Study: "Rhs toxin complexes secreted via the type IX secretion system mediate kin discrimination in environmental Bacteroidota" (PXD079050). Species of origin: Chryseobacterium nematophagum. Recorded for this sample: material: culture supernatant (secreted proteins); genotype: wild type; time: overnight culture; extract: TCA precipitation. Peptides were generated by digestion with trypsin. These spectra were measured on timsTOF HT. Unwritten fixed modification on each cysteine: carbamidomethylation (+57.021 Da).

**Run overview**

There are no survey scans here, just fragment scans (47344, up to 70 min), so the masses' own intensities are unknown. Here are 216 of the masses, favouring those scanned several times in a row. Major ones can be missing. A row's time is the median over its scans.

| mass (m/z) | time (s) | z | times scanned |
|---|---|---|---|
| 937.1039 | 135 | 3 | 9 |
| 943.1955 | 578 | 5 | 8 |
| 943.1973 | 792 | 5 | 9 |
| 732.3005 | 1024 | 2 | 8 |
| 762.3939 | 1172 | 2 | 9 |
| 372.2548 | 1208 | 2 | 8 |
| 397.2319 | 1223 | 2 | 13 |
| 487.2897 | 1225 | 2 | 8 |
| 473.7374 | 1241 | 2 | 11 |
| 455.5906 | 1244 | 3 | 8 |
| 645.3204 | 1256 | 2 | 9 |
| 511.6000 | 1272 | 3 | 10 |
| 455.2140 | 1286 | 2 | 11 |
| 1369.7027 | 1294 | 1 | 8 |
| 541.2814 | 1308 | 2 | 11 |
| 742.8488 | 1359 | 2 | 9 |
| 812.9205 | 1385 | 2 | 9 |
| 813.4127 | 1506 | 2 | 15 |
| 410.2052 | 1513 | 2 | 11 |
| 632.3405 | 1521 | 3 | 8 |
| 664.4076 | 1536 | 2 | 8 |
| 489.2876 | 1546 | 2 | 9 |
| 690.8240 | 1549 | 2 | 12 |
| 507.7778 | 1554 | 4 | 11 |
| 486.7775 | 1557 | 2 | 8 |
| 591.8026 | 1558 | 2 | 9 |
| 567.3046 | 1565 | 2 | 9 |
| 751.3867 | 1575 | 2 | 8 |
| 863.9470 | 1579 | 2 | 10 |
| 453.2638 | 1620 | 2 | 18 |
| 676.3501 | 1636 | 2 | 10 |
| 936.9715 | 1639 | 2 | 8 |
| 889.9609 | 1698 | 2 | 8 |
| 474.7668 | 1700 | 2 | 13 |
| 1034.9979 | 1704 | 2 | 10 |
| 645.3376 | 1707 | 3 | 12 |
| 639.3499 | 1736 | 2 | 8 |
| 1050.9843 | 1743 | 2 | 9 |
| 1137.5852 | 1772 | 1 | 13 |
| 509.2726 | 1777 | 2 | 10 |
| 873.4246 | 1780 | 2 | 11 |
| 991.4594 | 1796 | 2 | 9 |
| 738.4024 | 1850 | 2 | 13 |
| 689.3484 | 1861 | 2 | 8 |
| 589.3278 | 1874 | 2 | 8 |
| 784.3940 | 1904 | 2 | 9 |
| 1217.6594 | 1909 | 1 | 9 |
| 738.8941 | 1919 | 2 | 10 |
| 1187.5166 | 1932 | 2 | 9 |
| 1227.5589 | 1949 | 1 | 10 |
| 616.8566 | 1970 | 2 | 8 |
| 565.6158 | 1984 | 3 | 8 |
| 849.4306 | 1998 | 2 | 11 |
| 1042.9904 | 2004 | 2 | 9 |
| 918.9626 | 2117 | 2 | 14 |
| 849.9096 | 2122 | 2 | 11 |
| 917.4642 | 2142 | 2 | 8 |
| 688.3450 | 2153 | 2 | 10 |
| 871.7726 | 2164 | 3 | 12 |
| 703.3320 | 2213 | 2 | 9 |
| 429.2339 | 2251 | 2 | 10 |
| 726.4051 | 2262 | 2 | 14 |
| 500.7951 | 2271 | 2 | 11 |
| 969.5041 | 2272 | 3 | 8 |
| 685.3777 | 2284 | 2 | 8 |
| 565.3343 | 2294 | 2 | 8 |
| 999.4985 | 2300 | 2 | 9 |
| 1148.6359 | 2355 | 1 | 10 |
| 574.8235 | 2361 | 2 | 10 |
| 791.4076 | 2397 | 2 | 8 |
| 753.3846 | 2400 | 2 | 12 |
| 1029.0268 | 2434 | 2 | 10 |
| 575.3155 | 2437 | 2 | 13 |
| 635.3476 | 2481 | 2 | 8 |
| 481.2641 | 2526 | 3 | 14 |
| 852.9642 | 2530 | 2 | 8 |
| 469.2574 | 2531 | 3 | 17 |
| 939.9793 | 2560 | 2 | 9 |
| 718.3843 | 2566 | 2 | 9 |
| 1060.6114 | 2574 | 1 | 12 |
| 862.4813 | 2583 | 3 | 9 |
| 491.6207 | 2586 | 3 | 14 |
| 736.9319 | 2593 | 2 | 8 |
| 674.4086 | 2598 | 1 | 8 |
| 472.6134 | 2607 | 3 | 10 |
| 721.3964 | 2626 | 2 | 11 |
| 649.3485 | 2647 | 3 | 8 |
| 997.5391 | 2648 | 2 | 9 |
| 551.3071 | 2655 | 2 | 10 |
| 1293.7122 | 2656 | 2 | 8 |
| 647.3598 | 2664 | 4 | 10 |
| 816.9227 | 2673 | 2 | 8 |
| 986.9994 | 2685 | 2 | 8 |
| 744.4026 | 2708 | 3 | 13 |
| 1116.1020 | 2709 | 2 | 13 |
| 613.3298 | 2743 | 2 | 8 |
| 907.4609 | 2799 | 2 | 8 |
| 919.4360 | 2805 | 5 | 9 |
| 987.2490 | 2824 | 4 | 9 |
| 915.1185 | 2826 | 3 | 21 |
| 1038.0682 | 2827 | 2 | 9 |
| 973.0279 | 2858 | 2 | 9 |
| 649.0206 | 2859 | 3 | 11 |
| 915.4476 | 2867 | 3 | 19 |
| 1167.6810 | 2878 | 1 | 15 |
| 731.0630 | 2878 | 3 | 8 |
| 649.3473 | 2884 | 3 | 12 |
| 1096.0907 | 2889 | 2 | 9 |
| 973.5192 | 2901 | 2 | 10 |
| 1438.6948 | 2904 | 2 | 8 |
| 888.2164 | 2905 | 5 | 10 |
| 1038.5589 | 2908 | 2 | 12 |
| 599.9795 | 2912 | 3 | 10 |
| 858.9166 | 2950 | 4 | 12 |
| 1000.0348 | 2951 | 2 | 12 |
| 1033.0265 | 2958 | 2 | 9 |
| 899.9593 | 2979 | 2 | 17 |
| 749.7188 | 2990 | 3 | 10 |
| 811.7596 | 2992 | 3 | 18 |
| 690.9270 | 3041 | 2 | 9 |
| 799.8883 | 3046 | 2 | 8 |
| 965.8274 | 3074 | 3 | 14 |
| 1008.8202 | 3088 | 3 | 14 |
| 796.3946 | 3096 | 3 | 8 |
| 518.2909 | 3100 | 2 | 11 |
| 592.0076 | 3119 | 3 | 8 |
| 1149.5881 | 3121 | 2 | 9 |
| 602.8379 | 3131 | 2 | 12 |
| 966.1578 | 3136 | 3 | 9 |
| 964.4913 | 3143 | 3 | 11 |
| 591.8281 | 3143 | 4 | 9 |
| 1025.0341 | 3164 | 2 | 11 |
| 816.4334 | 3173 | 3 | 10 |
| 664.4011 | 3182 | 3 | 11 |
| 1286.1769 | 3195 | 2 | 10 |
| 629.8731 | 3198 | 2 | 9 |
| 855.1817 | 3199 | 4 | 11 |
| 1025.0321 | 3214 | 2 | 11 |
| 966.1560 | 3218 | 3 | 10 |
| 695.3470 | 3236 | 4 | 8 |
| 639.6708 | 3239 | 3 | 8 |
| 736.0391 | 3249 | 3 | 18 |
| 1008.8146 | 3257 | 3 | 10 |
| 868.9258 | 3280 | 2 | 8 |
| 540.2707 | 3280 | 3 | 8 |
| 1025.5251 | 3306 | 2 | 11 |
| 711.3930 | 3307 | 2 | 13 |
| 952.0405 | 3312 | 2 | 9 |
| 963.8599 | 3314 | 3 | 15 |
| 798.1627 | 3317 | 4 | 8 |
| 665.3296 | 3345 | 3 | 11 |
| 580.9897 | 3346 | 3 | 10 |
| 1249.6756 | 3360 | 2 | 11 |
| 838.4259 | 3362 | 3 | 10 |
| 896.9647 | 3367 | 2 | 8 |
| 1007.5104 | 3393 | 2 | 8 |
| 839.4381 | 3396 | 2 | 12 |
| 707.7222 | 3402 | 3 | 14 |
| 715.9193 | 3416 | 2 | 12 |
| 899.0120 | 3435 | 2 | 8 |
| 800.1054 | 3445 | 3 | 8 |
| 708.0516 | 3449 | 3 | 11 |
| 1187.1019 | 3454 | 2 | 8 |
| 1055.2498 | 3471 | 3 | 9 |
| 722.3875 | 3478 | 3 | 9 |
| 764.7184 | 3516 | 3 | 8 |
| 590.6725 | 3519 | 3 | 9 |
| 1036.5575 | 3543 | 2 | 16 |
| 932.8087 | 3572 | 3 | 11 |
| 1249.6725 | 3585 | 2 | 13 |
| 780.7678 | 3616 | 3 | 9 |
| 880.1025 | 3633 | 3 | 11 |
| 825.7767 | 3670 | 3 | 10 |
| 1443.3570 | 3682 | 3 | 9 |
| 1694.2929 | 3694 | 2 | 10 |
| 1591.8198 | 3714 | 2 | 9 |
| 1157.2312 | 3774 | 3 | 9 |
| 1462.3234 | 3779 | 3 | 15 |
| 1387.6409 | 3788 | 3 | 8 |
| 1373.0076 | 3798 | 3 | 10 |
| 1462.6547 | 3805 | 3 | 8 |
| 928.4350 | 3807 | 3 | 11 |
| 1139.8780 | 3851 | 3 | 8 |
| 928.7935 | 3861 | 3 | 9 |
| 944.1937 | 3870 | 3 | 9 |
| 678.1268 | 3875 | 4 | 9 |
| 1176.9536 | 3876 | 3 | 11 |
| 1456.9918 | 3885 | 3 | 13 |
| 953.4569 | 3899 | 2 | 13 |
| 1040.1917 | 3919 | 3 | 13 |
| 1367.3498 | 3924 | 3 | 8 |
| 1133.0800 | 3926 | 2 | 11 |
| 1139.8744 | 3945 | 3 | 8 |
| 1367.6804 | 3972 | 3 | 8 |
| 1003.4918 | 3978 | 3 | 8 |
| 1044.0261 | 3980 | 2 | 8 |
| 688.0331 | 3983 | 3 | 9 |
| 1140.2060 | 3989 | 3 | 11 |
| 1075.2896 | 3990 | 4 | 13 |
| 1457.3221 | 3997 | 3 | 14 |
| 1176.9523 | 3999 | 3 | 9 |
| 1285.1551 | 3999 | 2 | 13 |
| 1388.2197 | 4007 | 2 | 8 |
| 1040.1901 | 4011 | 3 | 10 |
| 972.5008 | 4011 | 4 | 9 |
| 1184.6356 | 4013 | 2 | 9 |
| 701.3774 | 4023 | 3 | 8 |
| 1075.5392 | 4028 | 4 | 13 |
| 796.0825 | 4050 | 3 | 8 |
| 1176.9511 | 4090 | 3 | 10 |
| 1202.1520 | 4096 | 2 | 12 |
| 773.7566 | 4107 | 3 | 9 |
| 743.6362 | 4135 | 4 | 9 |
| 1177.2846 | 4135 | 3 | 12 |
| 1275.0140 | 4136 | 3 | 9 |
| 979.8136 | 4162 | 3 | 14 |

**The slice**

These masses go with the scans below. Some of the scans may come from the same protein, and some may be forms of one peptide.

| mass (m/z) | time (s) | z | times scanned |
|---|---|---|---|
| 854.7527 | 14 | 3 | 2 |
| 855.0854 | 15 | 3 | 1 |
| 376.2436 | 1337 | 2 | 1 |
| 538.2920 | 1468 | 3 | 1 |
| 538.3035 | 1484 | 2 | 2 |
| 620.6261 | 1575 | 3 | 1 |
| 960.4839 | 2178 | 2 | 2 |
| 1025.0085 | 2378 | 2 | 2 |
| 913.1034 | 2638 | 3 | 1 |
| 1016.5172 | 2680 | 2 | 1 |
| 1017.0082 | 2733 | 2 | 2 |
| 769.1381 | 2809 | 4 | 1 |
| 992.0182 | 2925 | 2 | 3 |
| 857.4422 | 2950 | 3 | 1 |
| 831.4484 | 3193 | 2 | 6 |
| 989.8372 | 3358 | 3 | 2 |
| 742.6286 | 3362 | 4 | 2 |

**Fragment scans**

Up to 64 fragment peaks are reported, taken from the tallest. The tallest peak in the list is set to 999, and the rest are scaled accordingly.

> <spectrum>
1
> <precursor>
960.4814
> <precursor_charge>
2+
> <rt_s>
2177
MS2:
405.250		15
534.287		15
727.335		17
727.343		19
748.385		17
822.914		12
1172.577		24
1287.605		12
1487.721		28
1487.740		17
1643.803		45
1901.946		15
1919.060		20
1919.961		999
Suggested sequence: YIGVTVDGPYKPEYYR
Chance of being right: 90%
Protein: Adenosylhomocysteinase (ahcY, A0A3M7TG64)
Fragment annotation:
- 727.343: y5+
- 748.385: b7+
- 1172.577: y9+
- 1287.605: y10+
- 1487.721: y12+
- 1643.803: y14+
- 1919.961: prec+

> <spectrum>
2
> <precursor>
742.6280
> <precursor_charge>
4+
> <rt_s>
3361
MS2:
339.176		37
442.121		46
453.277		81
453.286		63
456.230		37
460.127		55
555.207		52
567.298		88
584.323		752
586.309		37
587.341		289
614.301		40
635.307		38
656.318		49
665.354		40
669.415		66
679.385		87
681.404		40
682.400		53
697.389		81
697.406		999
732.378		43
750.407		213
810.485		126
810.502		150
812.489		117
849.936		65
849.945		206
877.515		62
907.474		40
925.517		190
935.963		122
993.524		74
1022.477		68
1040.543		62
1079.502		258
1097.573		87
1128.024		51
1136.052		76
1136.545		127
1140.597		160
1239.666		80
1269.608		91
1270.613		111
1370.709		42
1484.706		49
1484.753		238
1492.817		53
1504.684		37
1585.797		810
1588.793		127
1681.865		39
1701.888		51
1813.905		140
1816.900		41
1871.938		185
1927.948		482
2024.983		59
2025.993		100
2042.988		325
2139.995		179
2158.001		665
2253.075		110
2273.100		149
Suggested sequence: KPLNMILDDGGDLTNMVFDKYPELTK
Chance of being right: 99%
Protein: Adenosylhomocysteinase (ahcY, A0A3M7TG64)
Fragment annotation:
- 453.286: b4+
- 456.230: internal PLNM
- 567.298: b5-NH3+
- 584.323: b5+
- 587.341: y5+
- 635.307: b12++
- 669.415: a6+
- 682.400: internal PLNMIL
- 697.406: b6+
- 750.407: y6+
- 810.485: b7+
- 849.945: y14++
- 925.517: b8+
- 935.963: y16++
- 993.524: y8+
- 1040.543: b9+
- 1079.502: y19++
- 1097.573: b10+
- 1136.052: y20++
- 1136.545: y20++ M+1
- 1140.597: y9+
- 1239.666: y10+
- 1269.608: b12+
- 1270.613: b12+ M+1
- 1370.709: y11+
- 1484.753: y12+
- 1585.797: y13+
- 1681.865: y14-NH3+
- 1813.905: y15+
- 1927.948: y17+
- 2024.983: y18-H2O+
- 2025.993: y18-H2O+ M+1
- 2042.988: y18+
- 2139.995: y19-H2O+
- 2158.001: y19+
- 2253.075: y20-H2O+

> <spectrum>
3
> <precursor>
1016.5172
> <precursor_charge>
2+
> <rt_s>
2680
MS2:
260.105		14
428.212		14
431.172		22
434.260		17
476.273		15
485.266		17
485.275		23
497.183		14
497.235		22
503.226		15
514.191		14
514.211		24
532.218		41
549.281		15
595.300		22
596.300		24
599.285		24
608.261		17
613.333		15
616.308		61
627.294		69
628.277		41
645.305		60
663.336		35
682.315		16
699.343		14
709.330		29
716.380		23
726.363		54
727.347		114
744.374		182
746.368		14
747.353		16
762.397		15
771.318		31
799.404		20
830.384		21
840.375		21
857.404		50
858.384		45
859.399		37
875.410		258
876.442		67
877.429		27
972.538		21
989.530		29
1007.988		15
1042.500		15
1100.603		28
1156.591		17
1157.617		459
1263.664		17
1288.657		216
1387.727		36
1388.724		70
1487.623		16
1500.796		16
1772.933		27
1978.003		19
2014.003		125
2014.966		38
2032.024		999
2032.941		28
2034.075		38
Suggested sequence: MQNGTLVMPAINVNDSVTK
Chance of being right: 99%
Protein: Adenosylhomocysteinase (ahcY, A0A3M7TG64)
Fragment annotation:
- 260.105: b2+
- 431.172: b4+
- 434.260: y4+
- 514.211: b5-H2O+
- 532.218: b5+
- 549.281: y5+
- 627.294: b6-H2O+
- 628.277: b6-NH3+
- 645.305: b6+
- 663.336: y6+
- 716.380: a7+
- 726.363: b7-H2O+
- 727.347: b7-NH3+
- 744.374: b7+
- 762.397: y7+
- 857.404: b8-H2O+
- 858.384: b8-NH3+
- 859.399: y8-NH3+
- 875.410: b8+
- 876.442: y8+
- 989.530: y9+
- 1007.988: prec-NH3++
- 1156.591: b11+
- 1157.617: y11+
- 1288.657: y12+
- 1387.727: y13+
- 1500.796: y14+
- 1772.933: y17+
- 2032.024: prec+

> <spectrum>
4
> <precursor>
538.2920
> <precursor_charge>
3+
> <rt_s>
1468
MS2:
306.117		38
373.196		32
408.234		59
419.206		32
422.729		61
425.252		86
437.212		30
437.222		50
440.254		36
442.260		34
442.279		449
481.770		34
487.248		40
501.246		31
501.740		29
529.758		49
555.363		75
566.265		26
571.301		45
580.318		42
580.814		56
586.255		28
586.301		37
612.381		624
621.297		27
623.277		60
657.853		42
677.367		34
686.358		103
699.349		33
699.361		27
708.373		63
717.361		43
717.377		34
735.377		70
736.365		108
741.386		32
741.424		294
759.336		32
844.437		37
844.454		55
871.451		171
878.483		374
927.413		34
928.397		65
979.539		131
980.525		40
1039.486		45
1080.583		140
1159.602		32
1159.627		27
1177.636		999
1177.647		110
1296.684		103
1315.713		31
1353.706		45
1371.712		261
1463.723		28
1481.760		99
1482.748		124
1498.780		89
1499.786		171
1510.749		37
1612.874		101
Suggested sequence: LQGHPTTHEGLPGIR
Chance of being right: 99%
Protein: Transketolase (D1632_15330, A0A3M7L8K1)
Fragment annotation:
- 419.206: b4-NH3+
- 425.252: y4-NH3+
- 442.279: y4+
- 501.246: b9++
- 529.758: b10++
- 555.363: y5+
- 580.318: y11-H2O++
- 580.814: y11-NH3++
- 586.301: b11++
- 612.381: y6+
- 623.277: internal PTTHEG
- 657.853: y12++
- 677.367: y13-H2O++
- 686.358: y13++
- 717.361: b7-H2O+
- 735.377: b7+
- 741.386: y14-H2O++
- 741.424: y7+
- 878.483: y8+
- 979.539: y9+
- 1080.583: y10+
- 1159.627: y11-H2O+
- 1177.636: y11+
- 1296.684: y12-H2O+
- 1353.706: y13-H2O+
- 1371.712: y13+
- 1481.760: y14-H2O+
- 1482.748: y14-NH3+
- 1499.786: y14+

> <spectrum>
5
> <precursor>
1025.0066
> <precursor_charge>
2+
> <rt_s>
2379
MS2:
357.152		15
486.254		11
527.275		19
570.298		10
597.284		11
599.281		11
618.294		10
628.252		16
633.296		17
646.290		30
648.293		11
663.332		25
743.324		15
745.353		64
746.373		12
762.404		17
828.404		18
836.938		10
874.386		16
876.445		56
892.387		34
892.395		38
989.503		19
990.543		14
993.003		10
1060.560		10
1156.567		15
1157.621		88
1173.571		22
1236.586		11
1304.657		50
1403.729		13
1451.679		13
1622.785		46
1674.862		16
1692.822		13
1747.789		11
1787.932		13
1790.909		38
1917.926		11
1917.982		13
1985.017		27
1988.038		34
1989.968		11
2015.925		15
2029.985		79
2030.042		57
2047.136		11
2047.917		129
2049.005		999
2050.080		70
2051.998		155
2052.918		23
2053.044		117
Relative to scan 3, this peptide measures about 16.98 Da heavier. Recurring here: scan 3's y6+, y7+, y8+ and y11+. Shifted by that mass: scan 3's b8+ to 892.387, b11+ to 1173.571.
Suggested sequence: MQN[+0.9840]GTLVM[+15.9949]PAINVNDSVTK
Chance of being right: 70%
Not ruled out: MQ[+0.9840]NGTLVM[+15.9949]PAINVNDSVTK 25%
Protein: Adenosylhomocysteinase (ahcY, A0A3M7TG64)
Fragment annotation, assuming the first:
- 618.294: a6+
- 646.290: b6+
- 663.332: y6+
- 745.353: b7+
- 762.404: y7+
- 874.386: b8-H2O+
- 876.445: y8+
- 892.387: b8+
- 993.003: prec-CH4SO++
- 1060.560: y10+
- 1157.621: y11+
- 1173.571: b11+
- 1304.657: y12+
- 1403.729: y13+
- 1674.862: y16+
- 1917.982: y18+
- 2049.005: prec+

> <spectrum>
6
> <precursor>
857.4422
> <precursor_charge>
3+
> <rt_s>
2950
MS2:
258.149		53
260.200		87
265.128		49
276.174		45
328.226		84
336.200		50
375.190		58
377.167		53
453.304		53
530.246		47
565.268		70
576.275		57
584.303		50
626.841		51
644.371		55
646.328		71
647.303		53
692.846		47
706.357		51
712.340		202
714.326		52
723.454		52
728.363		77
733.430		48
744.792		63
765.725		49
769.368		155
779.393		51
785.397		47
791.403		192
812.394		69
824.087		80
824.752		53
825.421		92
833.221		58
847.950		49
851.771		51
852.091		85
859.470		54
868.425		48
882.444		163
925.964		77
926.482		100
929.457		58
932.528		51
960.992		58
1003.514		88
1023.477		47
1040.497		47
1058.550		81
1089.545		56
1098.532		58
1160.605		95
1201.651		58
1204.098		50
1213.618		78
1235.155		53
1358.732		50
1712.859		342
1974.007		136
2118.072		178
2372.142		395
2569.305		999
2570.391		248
Suggested sequence: VVHDNFGIVEGLMTTVHATTATQ[+0.9840]K
Chance of being right: 60%
Not ruled out: VVHDNFGIVEGLMTTVHATTATQK with an M+1 precursor 10%; something else 30%
Protein: Glyceraldehyde-3-phosphate dehydrogenase (gap, A0A3M7L5I1), if the peptide is right
Fragment annotation, assuming the first:
- 336.200: b3+
- 375.190: internal TTAT
- 565.268: b5+
- 584.303: b11++
- 706.357: b13++
- 712.340: b6+
- 769.368: b7+
- 851.771: prec-NH3+++
- 882.444: b8+
- 960.992: b18++
- 1003.514: y19++
- 1058.550: y10+
- 1204.098: b23-NH3++
- 1712.859: b16+
- 2372.142: y22+

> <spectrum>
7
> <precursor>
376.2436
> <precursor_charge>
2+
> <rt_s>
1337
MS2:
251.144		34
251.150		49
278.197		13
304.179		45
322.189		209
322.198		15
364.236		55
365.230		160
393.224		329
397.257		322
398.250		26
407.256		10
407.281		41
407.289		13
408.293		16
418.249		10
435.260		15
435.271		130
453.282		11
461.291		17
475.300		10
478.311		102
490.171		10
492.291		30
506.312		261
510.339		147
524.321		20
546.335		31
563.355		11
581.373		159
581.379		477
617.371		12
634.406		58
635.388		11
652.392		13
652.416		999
Suggested sequence: VAALHLK
Chance of being right: 95%
Protein: Adenosylhomocysteinase (ahcY, A0A3M7TG64)
Fragment annotation:
- 251.150: internal LH
- 322.189: internal ALH
- 364.236: internal LHL
- 393.224: internal AALH
- 397.257: y3+
- 435.271: internal ALHL
- 492.291: b5+
- 510.339: y4+
- 581.379: y5+
- 635.388: y6-NH3+
- 652.416: y6+

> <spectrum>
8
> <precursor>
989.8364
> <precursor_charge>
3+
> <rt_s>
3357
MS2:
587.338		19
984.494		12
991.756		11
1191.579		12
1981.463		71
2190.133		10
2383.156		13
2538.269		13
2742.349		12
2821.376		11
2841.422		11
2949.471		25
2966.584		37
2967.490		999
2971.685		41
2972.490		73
Suggested sequence: KPLNMILDDGGDLTNMVFDKYPELTK
Chance of being right: 60%
Not ruled out: something else 40%
Protein: Adenosylhomocysteinase (ahcY, A0A3M7TG64), if the peptide is right
Fragment annotation:
- 587.338: y5+
- 2742.349: y24+
- 2821.376: b25+
- 2967.490: prec+

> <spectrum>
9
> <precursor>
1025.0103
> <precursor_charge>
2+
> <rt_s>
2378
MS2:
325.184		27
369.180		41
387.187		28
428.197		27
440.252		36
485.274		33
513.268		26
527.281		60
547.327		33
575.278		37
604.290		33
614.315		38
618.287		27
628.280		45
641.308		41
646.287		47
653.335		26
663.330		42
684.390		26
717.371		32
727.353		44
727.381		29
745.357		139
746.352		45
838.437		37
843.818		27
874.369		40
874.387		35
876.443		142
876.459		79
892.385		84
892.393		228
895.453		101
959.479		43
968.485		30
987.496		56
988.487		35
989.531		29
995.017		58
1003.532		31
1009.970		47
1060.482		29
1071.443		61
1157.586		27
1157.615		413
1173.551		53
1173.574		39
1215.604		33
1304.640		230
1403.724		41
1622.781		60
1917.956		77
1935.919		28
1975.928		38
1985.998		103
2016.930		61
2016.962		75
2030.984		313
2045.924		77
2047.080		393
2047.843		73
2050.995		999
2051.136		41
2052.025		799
Against scan 3, the neutral mass is about 16.99 Da heavier. The peaks in common include scan 3's y6+, y8+, y9+ and y11+. Shifted by that mass: scan 3's b8+ to 892.393, b11+ to 1173.574.
Suggested sequence: MQN[+0.9840]GTLVM[+15.9949]PAINVNDSVTK
Chance of being right: 80%
Not ruled out: something else 20%
Protein: Adenosylhomocysteinase (ahcY, A0A3M7TG64), if the peptide is right
Fragment annotation:
- 387.187: internal N[+0.9840]GTL
- 628.280: b6-H2O+
- 646.287: b6+
- 663.330: y6+
- 727.353: b7-H2O+
- 745.357: b7+
- 874.387: b8-H2O+
- 876.443: y8+
- 892.393: b8+
- 895.453: y17++
- 959.479: y18++
- 989.531: y9+
- 1060.482: b10+
- 1157.615: y11+
- 1173.574: b11+
- 1304.640: y12+
- 1403.724: y13+
- 1917.956: y18+

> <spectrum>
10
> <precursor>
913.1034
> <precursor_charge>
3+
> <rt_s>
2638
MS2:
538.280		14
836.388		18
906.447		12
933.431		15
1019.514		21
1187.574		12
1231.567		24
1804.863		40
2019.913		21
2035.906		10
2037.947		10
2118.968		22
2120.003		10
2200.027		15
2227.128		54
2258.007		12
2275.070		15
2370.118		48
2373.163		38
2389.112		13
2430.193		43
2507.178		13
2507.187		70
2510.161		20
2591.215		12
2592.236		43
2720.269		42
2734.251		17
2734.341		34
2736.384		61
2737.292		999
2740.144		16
Suggested sequence: MVHAVNSGHPGGSLGCTEFFTALYGK
Chance of being right: 90%
Protein: Transketolase (D1632_15330, A0A3M7L8K1)
Fragment annotation:
- 538.280: b5+
- 933.431: b9+
- 1231.567: b13+
- 1804.863: y17+
- 2200.027: y21+
- 2258.007: b22+
- 2370.118: y23+
- 2507.178: y24+
- 2591.215: b25+
- 2737.292: prec+
Apparently also in the isolation window: YDANGVVTFDTQDTGFVHSSYGMVK, 3+, precursor 913.42. Ions: y18+ 2019.913, y19+ 2118.968, y21+ 2275.070, y22+ 2389.112

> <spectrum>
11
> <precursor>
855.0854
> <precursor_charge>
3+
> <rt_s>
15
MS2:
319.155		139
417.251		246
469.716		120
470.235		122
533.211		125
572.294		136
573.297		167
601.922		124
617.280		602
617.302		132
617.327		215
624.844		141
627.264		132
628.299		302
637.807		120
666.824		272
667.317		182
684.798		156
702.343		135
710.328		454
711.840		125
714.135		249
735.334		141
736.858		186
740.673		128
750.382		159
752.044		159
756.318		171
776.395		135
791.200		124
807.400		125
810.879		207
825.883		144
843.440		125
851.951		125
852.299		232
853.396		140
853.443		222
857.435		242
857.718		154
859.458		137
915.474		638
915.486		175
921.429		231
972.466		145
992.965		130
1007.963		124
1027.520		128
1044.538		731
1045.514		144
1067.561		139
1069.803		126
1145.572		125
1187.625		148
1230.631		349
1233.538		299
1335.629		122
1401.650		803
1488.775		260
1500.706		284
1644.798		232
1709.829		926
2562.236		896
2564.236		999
Suggested sequence: YDSVHGIFQGEVSVEGNDLVVNGK with an M+1 precursor
Chance of being right: 65%
Not ruled out: something else 35%
Protein: Glyceraldehyde-3-phosphate dehydrogenase (gap, A0A3M7L5I1), if the peptide is right
Fragment annotation:
- 417.251: y4+
- 572.294: y11++
- 617.280: b11++
- 666.824: b12++
- 710.328: b13++
- 915.486: y9+
- 1027.520: y10-NH3+
- 1044.538: y10+
- 1230.631: y12+
- 1233.538: b11+
- 1401.650: b13-H2O+
- 1500.706: b14-H2O+
- 2562.236: prec+

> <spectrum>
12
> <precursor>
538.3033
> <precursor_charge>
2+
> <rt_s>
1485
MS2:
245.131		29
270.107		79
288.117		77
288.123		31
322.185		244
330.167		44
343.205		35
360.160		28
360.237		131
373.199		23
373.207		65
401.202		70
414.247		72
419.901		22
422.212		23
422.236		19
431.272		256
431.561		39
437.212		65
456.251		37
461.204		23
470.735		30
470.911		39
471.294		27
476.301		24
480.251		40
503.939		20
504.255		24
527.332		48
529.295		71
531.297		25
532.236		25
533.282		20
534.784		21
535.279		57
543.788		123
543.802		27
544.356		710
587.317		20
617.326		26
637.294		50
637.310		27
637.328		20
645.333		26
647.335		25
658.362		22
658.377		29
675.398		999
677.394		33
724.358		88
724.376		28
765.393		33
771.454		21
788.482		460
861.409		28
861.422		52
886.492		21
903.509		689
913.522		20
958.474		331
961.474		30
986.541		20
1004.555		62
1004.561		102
Suggested sequence: ATDLMLAGKR
Chance of being right: 99%
Protein: Adenosylhomocysteinase (ahcY, A0A3M7TG64)
Fragment annotation:
- 245.131: internal LM
- 270.107: b3-H2O+
- 288.117: b3+
- 330.167: internal TDL
- 343.205: y3-NH3+
- 360.160: internal DLM
- 360.237: y3+
- 373.207: a4+
- 401.202: b4+
- 414.247: y4-NH3+
- 431.272: y4+
- 461.204: internal TDLM
- 527.332: y5-NH3+
- 529.295: prec-H2O++
- 544.356: y5+
- 645.333: b6+
- 658.377: y6-NH3+
- 675.398: y6+
- 771.454: y7-NH3+
- 788.482: y7+
- 886.492: y8-NH3+
- 903.509: y8+
- 986.541: y9-H2O+
- 1004.555: y9+

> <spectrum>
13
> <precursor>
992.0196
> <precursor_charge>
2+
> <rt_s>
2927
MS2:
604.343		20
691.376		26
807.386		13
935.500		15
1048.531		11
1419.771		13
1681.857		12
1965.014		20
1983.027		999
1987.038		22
Suggested sequence: TSIFDKDAGIMLSPNFVK
Chance of being right: 90%
Protein: Glyceraldehyde-3-phosphate dehydrogenase (gap, A0A3M7L5I1)
Fragment annotation:
- 604.343: y5+
- 691.376: y6+
- 807.386: b7+
- 935.500: y8+
- 1048.531: b10+
- 1419.771: y13+
- 1681.857: y15+
- 1983.027: prec+

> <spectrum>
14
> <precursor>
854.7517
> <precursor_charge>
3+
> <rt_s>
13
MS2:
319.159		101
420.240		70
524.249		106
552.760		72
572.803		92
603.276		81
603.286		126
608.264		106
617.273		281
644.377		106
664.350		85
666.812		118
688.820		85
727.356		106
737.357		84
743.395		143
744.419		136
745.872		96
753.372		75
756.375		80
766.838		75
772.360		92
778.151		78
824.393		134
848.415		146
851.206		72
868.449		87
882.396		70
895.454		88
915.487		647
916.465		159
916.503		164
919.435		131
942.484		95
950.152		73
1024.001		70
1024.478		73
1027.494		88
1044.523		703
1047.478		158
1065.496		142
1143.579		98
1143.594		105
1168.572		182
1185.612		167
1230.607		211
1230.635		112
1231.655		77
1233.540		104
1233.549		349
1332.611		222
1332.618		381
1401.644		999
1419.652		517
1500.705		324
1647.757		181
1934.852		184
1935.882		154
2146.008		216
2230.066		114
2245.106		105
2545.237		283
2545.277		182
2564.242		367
Suggested sequence: YDSVHGIFQGEVSVEGNDLVVNGK
Chance of being right: 99%
Protein: Glyceraldehyde-3-phosphate dehydrogenase (gap, A0A3M7L5I1)
Fragment annotation:
- 524.249: b9++
- 552.760: b10++
- 608.264: b11-H2O++
- 617.273: b11++
- 666.812: b12++
- 744.419: y7+
- 772.360: b7+
- 824.393: b15++
- 915.487: y9+
- 919.435: b8+
- 1027.494: y10-NH3+
- 1044.523: y10+
- 1047.478: b9+
- 1143.594: y11+
- 1230.635: y12+
- 1233.549: b11+
- 1332.618: b12+
- 1401.644: b13-H2O+
- 1419.652: b13+
- 1500.705: b14-H2O+
- 1647.757: b15+
- 2146.008: b20+
- 2245.106: b21+

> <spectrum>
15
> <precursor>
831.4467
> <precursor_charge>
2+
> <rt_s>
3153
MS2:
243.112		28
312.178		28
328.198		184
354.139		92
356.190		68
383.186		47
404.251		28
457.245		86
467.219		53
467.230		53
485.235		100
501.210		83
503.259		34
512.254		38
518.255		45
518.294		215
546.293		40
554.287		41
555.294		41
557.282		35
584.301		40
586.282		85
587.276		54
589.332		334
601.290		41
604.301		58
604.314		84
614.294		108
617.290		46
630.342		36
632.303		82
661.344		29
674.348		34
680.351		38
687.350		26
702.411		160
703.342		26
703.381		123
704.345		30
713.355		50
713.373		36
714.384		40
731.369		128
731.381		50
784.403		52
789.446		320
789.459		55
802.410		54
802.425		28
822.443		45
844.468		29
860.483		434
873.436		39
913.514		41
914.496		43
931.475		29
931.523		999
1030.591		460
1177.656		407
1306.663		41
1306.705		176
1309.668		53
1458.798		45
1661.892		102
Suggested sequence: NLGAEM[+15.9949]IKLEQSGKK
Chance of being right: 60%
Not ruled out: something else 40%
Protein: Phage tail tape measure protein domain-containing protein (D1632_15500, A0A3M7L9S0), if the peptide is right
Fragment annotation:
- 328.198: a4+
- 356.190: b4+
- 467.230: b5-H2O+
- 485.235: b5+
- 589.332: y10++
- 789.446: y7+
- 822.443: prec-H2O++
- 873.436: b8+
- 1177.656: y10+
- 1306.705: y11+
- 1661.892: prec+
Apparently also in the isolation window: GGAGLQFVAASIANSGLK, 2+, precursor 830.95. Ions: y4+ 404.251, y5+ 518.294, y7+ 702.411, y9+ 860.483, y10+ 931.523, y11+ 1030.591

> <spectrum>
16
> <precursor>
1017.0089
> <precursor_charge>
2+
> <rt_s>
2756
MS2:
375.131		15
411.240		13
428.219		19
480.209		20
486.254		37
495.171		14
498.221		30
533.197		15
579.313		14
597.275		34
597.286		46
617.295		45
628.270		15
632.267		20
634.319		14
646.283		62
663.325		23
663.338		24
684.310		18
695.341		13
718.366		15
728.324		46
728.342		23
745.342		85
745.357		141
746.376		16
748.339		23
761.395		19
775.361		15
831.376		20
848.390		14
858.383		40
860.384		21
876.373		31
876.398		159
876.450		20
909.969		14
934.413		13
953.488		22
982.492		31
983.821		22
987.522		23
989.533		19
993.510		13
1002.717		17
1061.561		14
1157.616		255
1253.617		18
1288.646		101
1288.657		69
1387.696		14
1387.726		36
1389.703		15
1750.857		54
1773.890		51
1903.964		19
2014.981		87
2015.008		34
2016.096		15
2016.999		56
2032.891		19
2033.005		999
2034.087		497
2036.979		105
Compared with scan 3, the neutral mass is about 0.98 Da heavier. Recurring here: that scan's y6+, y8+, y9+, y11+, y12+ and y13+. Shifted by that mass: scan 3's b5+ to 533.197, b6+ to 646.283, b7+ to 745.357, b8+ to 876.398, y17+ to 1773.890.
Suggested sequence: MQN[+0.9840]GTLVMPAINVNDSVTK
Chance of being right: 95%
Protein: Adenosylhomocysteinase (ahcY, A0A3M7TG64)
Fragment annotation:
- 375.131: b3+
- 486.254: y9-H2O++
- 533.197: b5+
- 579.313: y11++
- 628.270: b6-H2O+
- 646.283: b6+
- 663.325: y6+
- 728.324: b7-NH3+
- 745.357: b7+
- 858.383: b8-H2O+
- 876.398: b8+
- 876.450: y8+
- 989.533: y9+
- 1157.616: y11+
- 1253.617: b12-H2O+
- 1288.657: y12+
- 1387.726: y13+
- 1773.890: y17+
- 2033.005: prec+

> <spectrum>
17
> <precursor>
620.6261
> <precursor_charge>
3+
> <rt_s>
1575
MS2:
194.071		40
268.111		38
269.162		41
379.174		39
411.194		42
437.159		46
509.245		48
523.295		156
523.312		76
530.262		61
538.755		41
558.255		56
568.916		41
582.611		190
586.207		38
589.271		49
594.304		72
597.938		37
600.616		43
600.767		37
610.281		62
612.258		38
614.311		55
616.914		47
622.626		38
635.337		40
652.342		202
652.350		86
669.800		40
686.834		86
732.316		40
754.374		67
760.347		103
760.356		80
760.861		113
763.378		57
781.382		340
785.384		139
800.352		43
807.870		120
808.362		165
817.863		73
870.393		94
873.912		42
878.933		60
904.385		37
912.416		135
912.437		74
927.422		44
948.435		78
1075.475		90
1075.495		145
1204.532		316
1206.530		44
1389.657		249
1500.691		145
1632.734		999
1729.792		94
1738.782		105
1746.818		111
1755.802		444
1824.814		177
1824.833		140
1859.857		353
Suggested sequence: NLNEGKEYMEEYGKR
Chance of being right: 99%
Protein: Peptidyl-prolyl cis-trans isomerase (D1631_15770, A0A3M7TJ13)
Fragment annotation:
- 523.295: y4+
- 582.611: y14+++
- 652.342: y5+
- 763.378: y6-H2O+
- 781.382: y6+
- 785.384: b7+
- 807.870: y13-H2O++
- 808.362: y13-NH3++
- 912.416: y7+
- 948.435: b8+
- 1075.495: y8+
- 1204.532: y9+
- 1389.657: y11+
- 1500.691: y12-H2O+
- 1632.734: y13+
- 1859.857: prec+

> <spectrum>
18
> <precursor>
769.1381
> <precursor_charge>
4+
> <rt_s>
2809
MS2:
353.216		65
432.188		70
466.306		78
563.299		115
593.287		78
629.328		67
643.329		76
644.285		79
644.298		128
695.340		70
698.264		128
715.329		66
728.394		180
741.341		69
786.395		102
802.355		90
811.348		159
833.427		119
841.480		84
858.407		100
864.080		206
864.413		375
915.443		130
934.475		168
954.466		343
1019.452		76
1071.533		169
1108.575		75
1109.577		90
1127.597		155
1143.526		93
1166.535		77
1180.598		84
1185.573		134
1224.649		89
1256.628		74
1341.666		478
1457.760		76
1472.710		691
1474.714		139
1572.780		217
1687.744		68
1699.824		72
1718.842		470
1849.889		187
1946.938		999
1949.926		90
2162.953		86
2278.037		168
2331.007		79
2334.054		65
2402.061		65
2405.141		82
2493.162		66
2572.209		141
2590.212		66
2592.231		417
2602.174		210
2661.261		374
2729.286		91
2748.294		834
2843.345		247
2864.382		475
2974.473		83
Suggested sequence: VILSAPSKDDTPMFVMGVNHTELTDDIK
Chance of being right: 99%
Protein: Glyceraldehyde-3-phosphate dehydrogenase (gap, A0A3M7L5I1)
Fragment annotation:
- 466.306: b5-H2O+
- 593.287: y10++
- 786.395: y14++
- 833.427: y7+
- 864.080: y23+++
- 864.413: y23+++ M+1
- 934.475: y8+
- 954.466: y26+++
- 1071.533: y9+
- 1109.577: b11-H2O+
- 1127.597: b11+
- 1185.573: y10+
- 1224.649: b12+
- 1341.666: y12+
- 1472.710: y13+
- 1718.842: y15+
- 1849.889: y16+
- 1946.938: y17+
- 2278.037: y20+
- 2493.162: y22+
- 2572.209: y23-H2O+
- 2590.212: y23+
- 2661.261: y24+
- 2748.294: y25+
- 2843.345: y26-H2O+
- 2974.473: y27+

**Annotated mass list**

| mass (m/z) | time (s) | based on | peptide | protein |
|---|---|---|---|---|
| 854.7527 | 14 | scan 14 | YDSVHGIFQGEVSVEGNDLVVNGK | gap |
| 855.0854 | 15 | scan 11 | YDSVHGIFQGEVSVEGNDLVVNGK with an M+1 precursor (uncertain) | gap, if the peptide is right |
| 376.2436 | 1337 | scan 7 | VAALHLK | ahcY |
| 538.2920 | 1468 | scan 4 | LQGHPTTHEGLPGIR | Transketolase (A0A3M7L8K1) |
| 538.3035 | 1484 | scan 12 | ATDLMLAGKR | ahcY |
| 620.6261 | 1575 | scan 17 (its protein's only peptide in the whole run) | NLNEGKEYMEEYGKR | Peptidyl-prolyl cis-trans isomerase (A0A3M7TJ13) (rests on one peptide) |
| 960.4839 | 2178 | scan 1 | YIGVTVDGPYKPEYYR | ahcY |
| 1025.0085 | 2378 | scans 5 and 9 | MQN[+0.9840]GTLVM[+15.9949]PAINVNDSVTK (uncertain) | ahcY, if the peptide is right |
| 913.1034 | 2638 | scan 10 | MVHAVNSGHPGGSLGCTEFFTALYGK | Transketolase (A0A3M7L8K1) |
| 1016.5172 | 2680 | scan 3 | MQNGTLVMPAINVNDSVTK | ahcY |
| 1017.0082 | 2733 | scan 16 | MQN[+0.9840]GTLVMPAINVNDSVTK | ahcY |
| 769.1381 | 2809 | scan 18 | VILSAPSKDDTPMFVMGVNHTELTDDIK | gap |
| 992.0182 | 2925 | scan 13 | TSIFDKDAGIMLSPNFVK | gap |
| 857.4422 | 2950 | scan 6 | VVHDNFGIVEGLMTTVHATTATQ[+0.9840]K (uncertain) | gap, if the peptide is right |
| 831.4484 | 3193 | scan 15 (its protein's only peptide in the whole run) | NLGAEM[+15.9949]IKLEQSGKK (uncertain) | Phage tail tape measure protein domain-containing protein (A0A3M7L9S0), if the peptide is right (rests on one peptide) |
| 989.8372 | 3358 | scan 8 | KPLNMILDDGGDLTNMVFDKYPELTK (uncertain) | ahcY, if the peptide is right |
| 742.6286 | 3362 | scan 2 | KPLNMILDDGGDLTNMVFDKYPELTK | ahcY |

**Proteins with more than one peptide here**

- Scans 1, 2, 3, 5, 7, 12 and 16: 5 peptides of Adenosylhomocysteinase (ahcY, A0A3M7TG64). These scans cover residues 128-153, 173-191, 211-220, 399-405 and 421-436 of its 437 residues. Scans 8 and 9 may belong here too.
- Scans 4 and 10: 2 peptides of Transketolase (D1632_15330, A0A3M7L8K1). These scans cover residues 22-47 and 101-115 of its 283 residues.
- Scans 13, 14 and 18: 3 peptides of Glyceraldehyde-3-phosphate dehydrogenase (gap, A0A3M7L5I1). These scans cover residues 48-71, 118-145 and 292-309 of its 334 residues. Scans 6 and 11 may belong here too.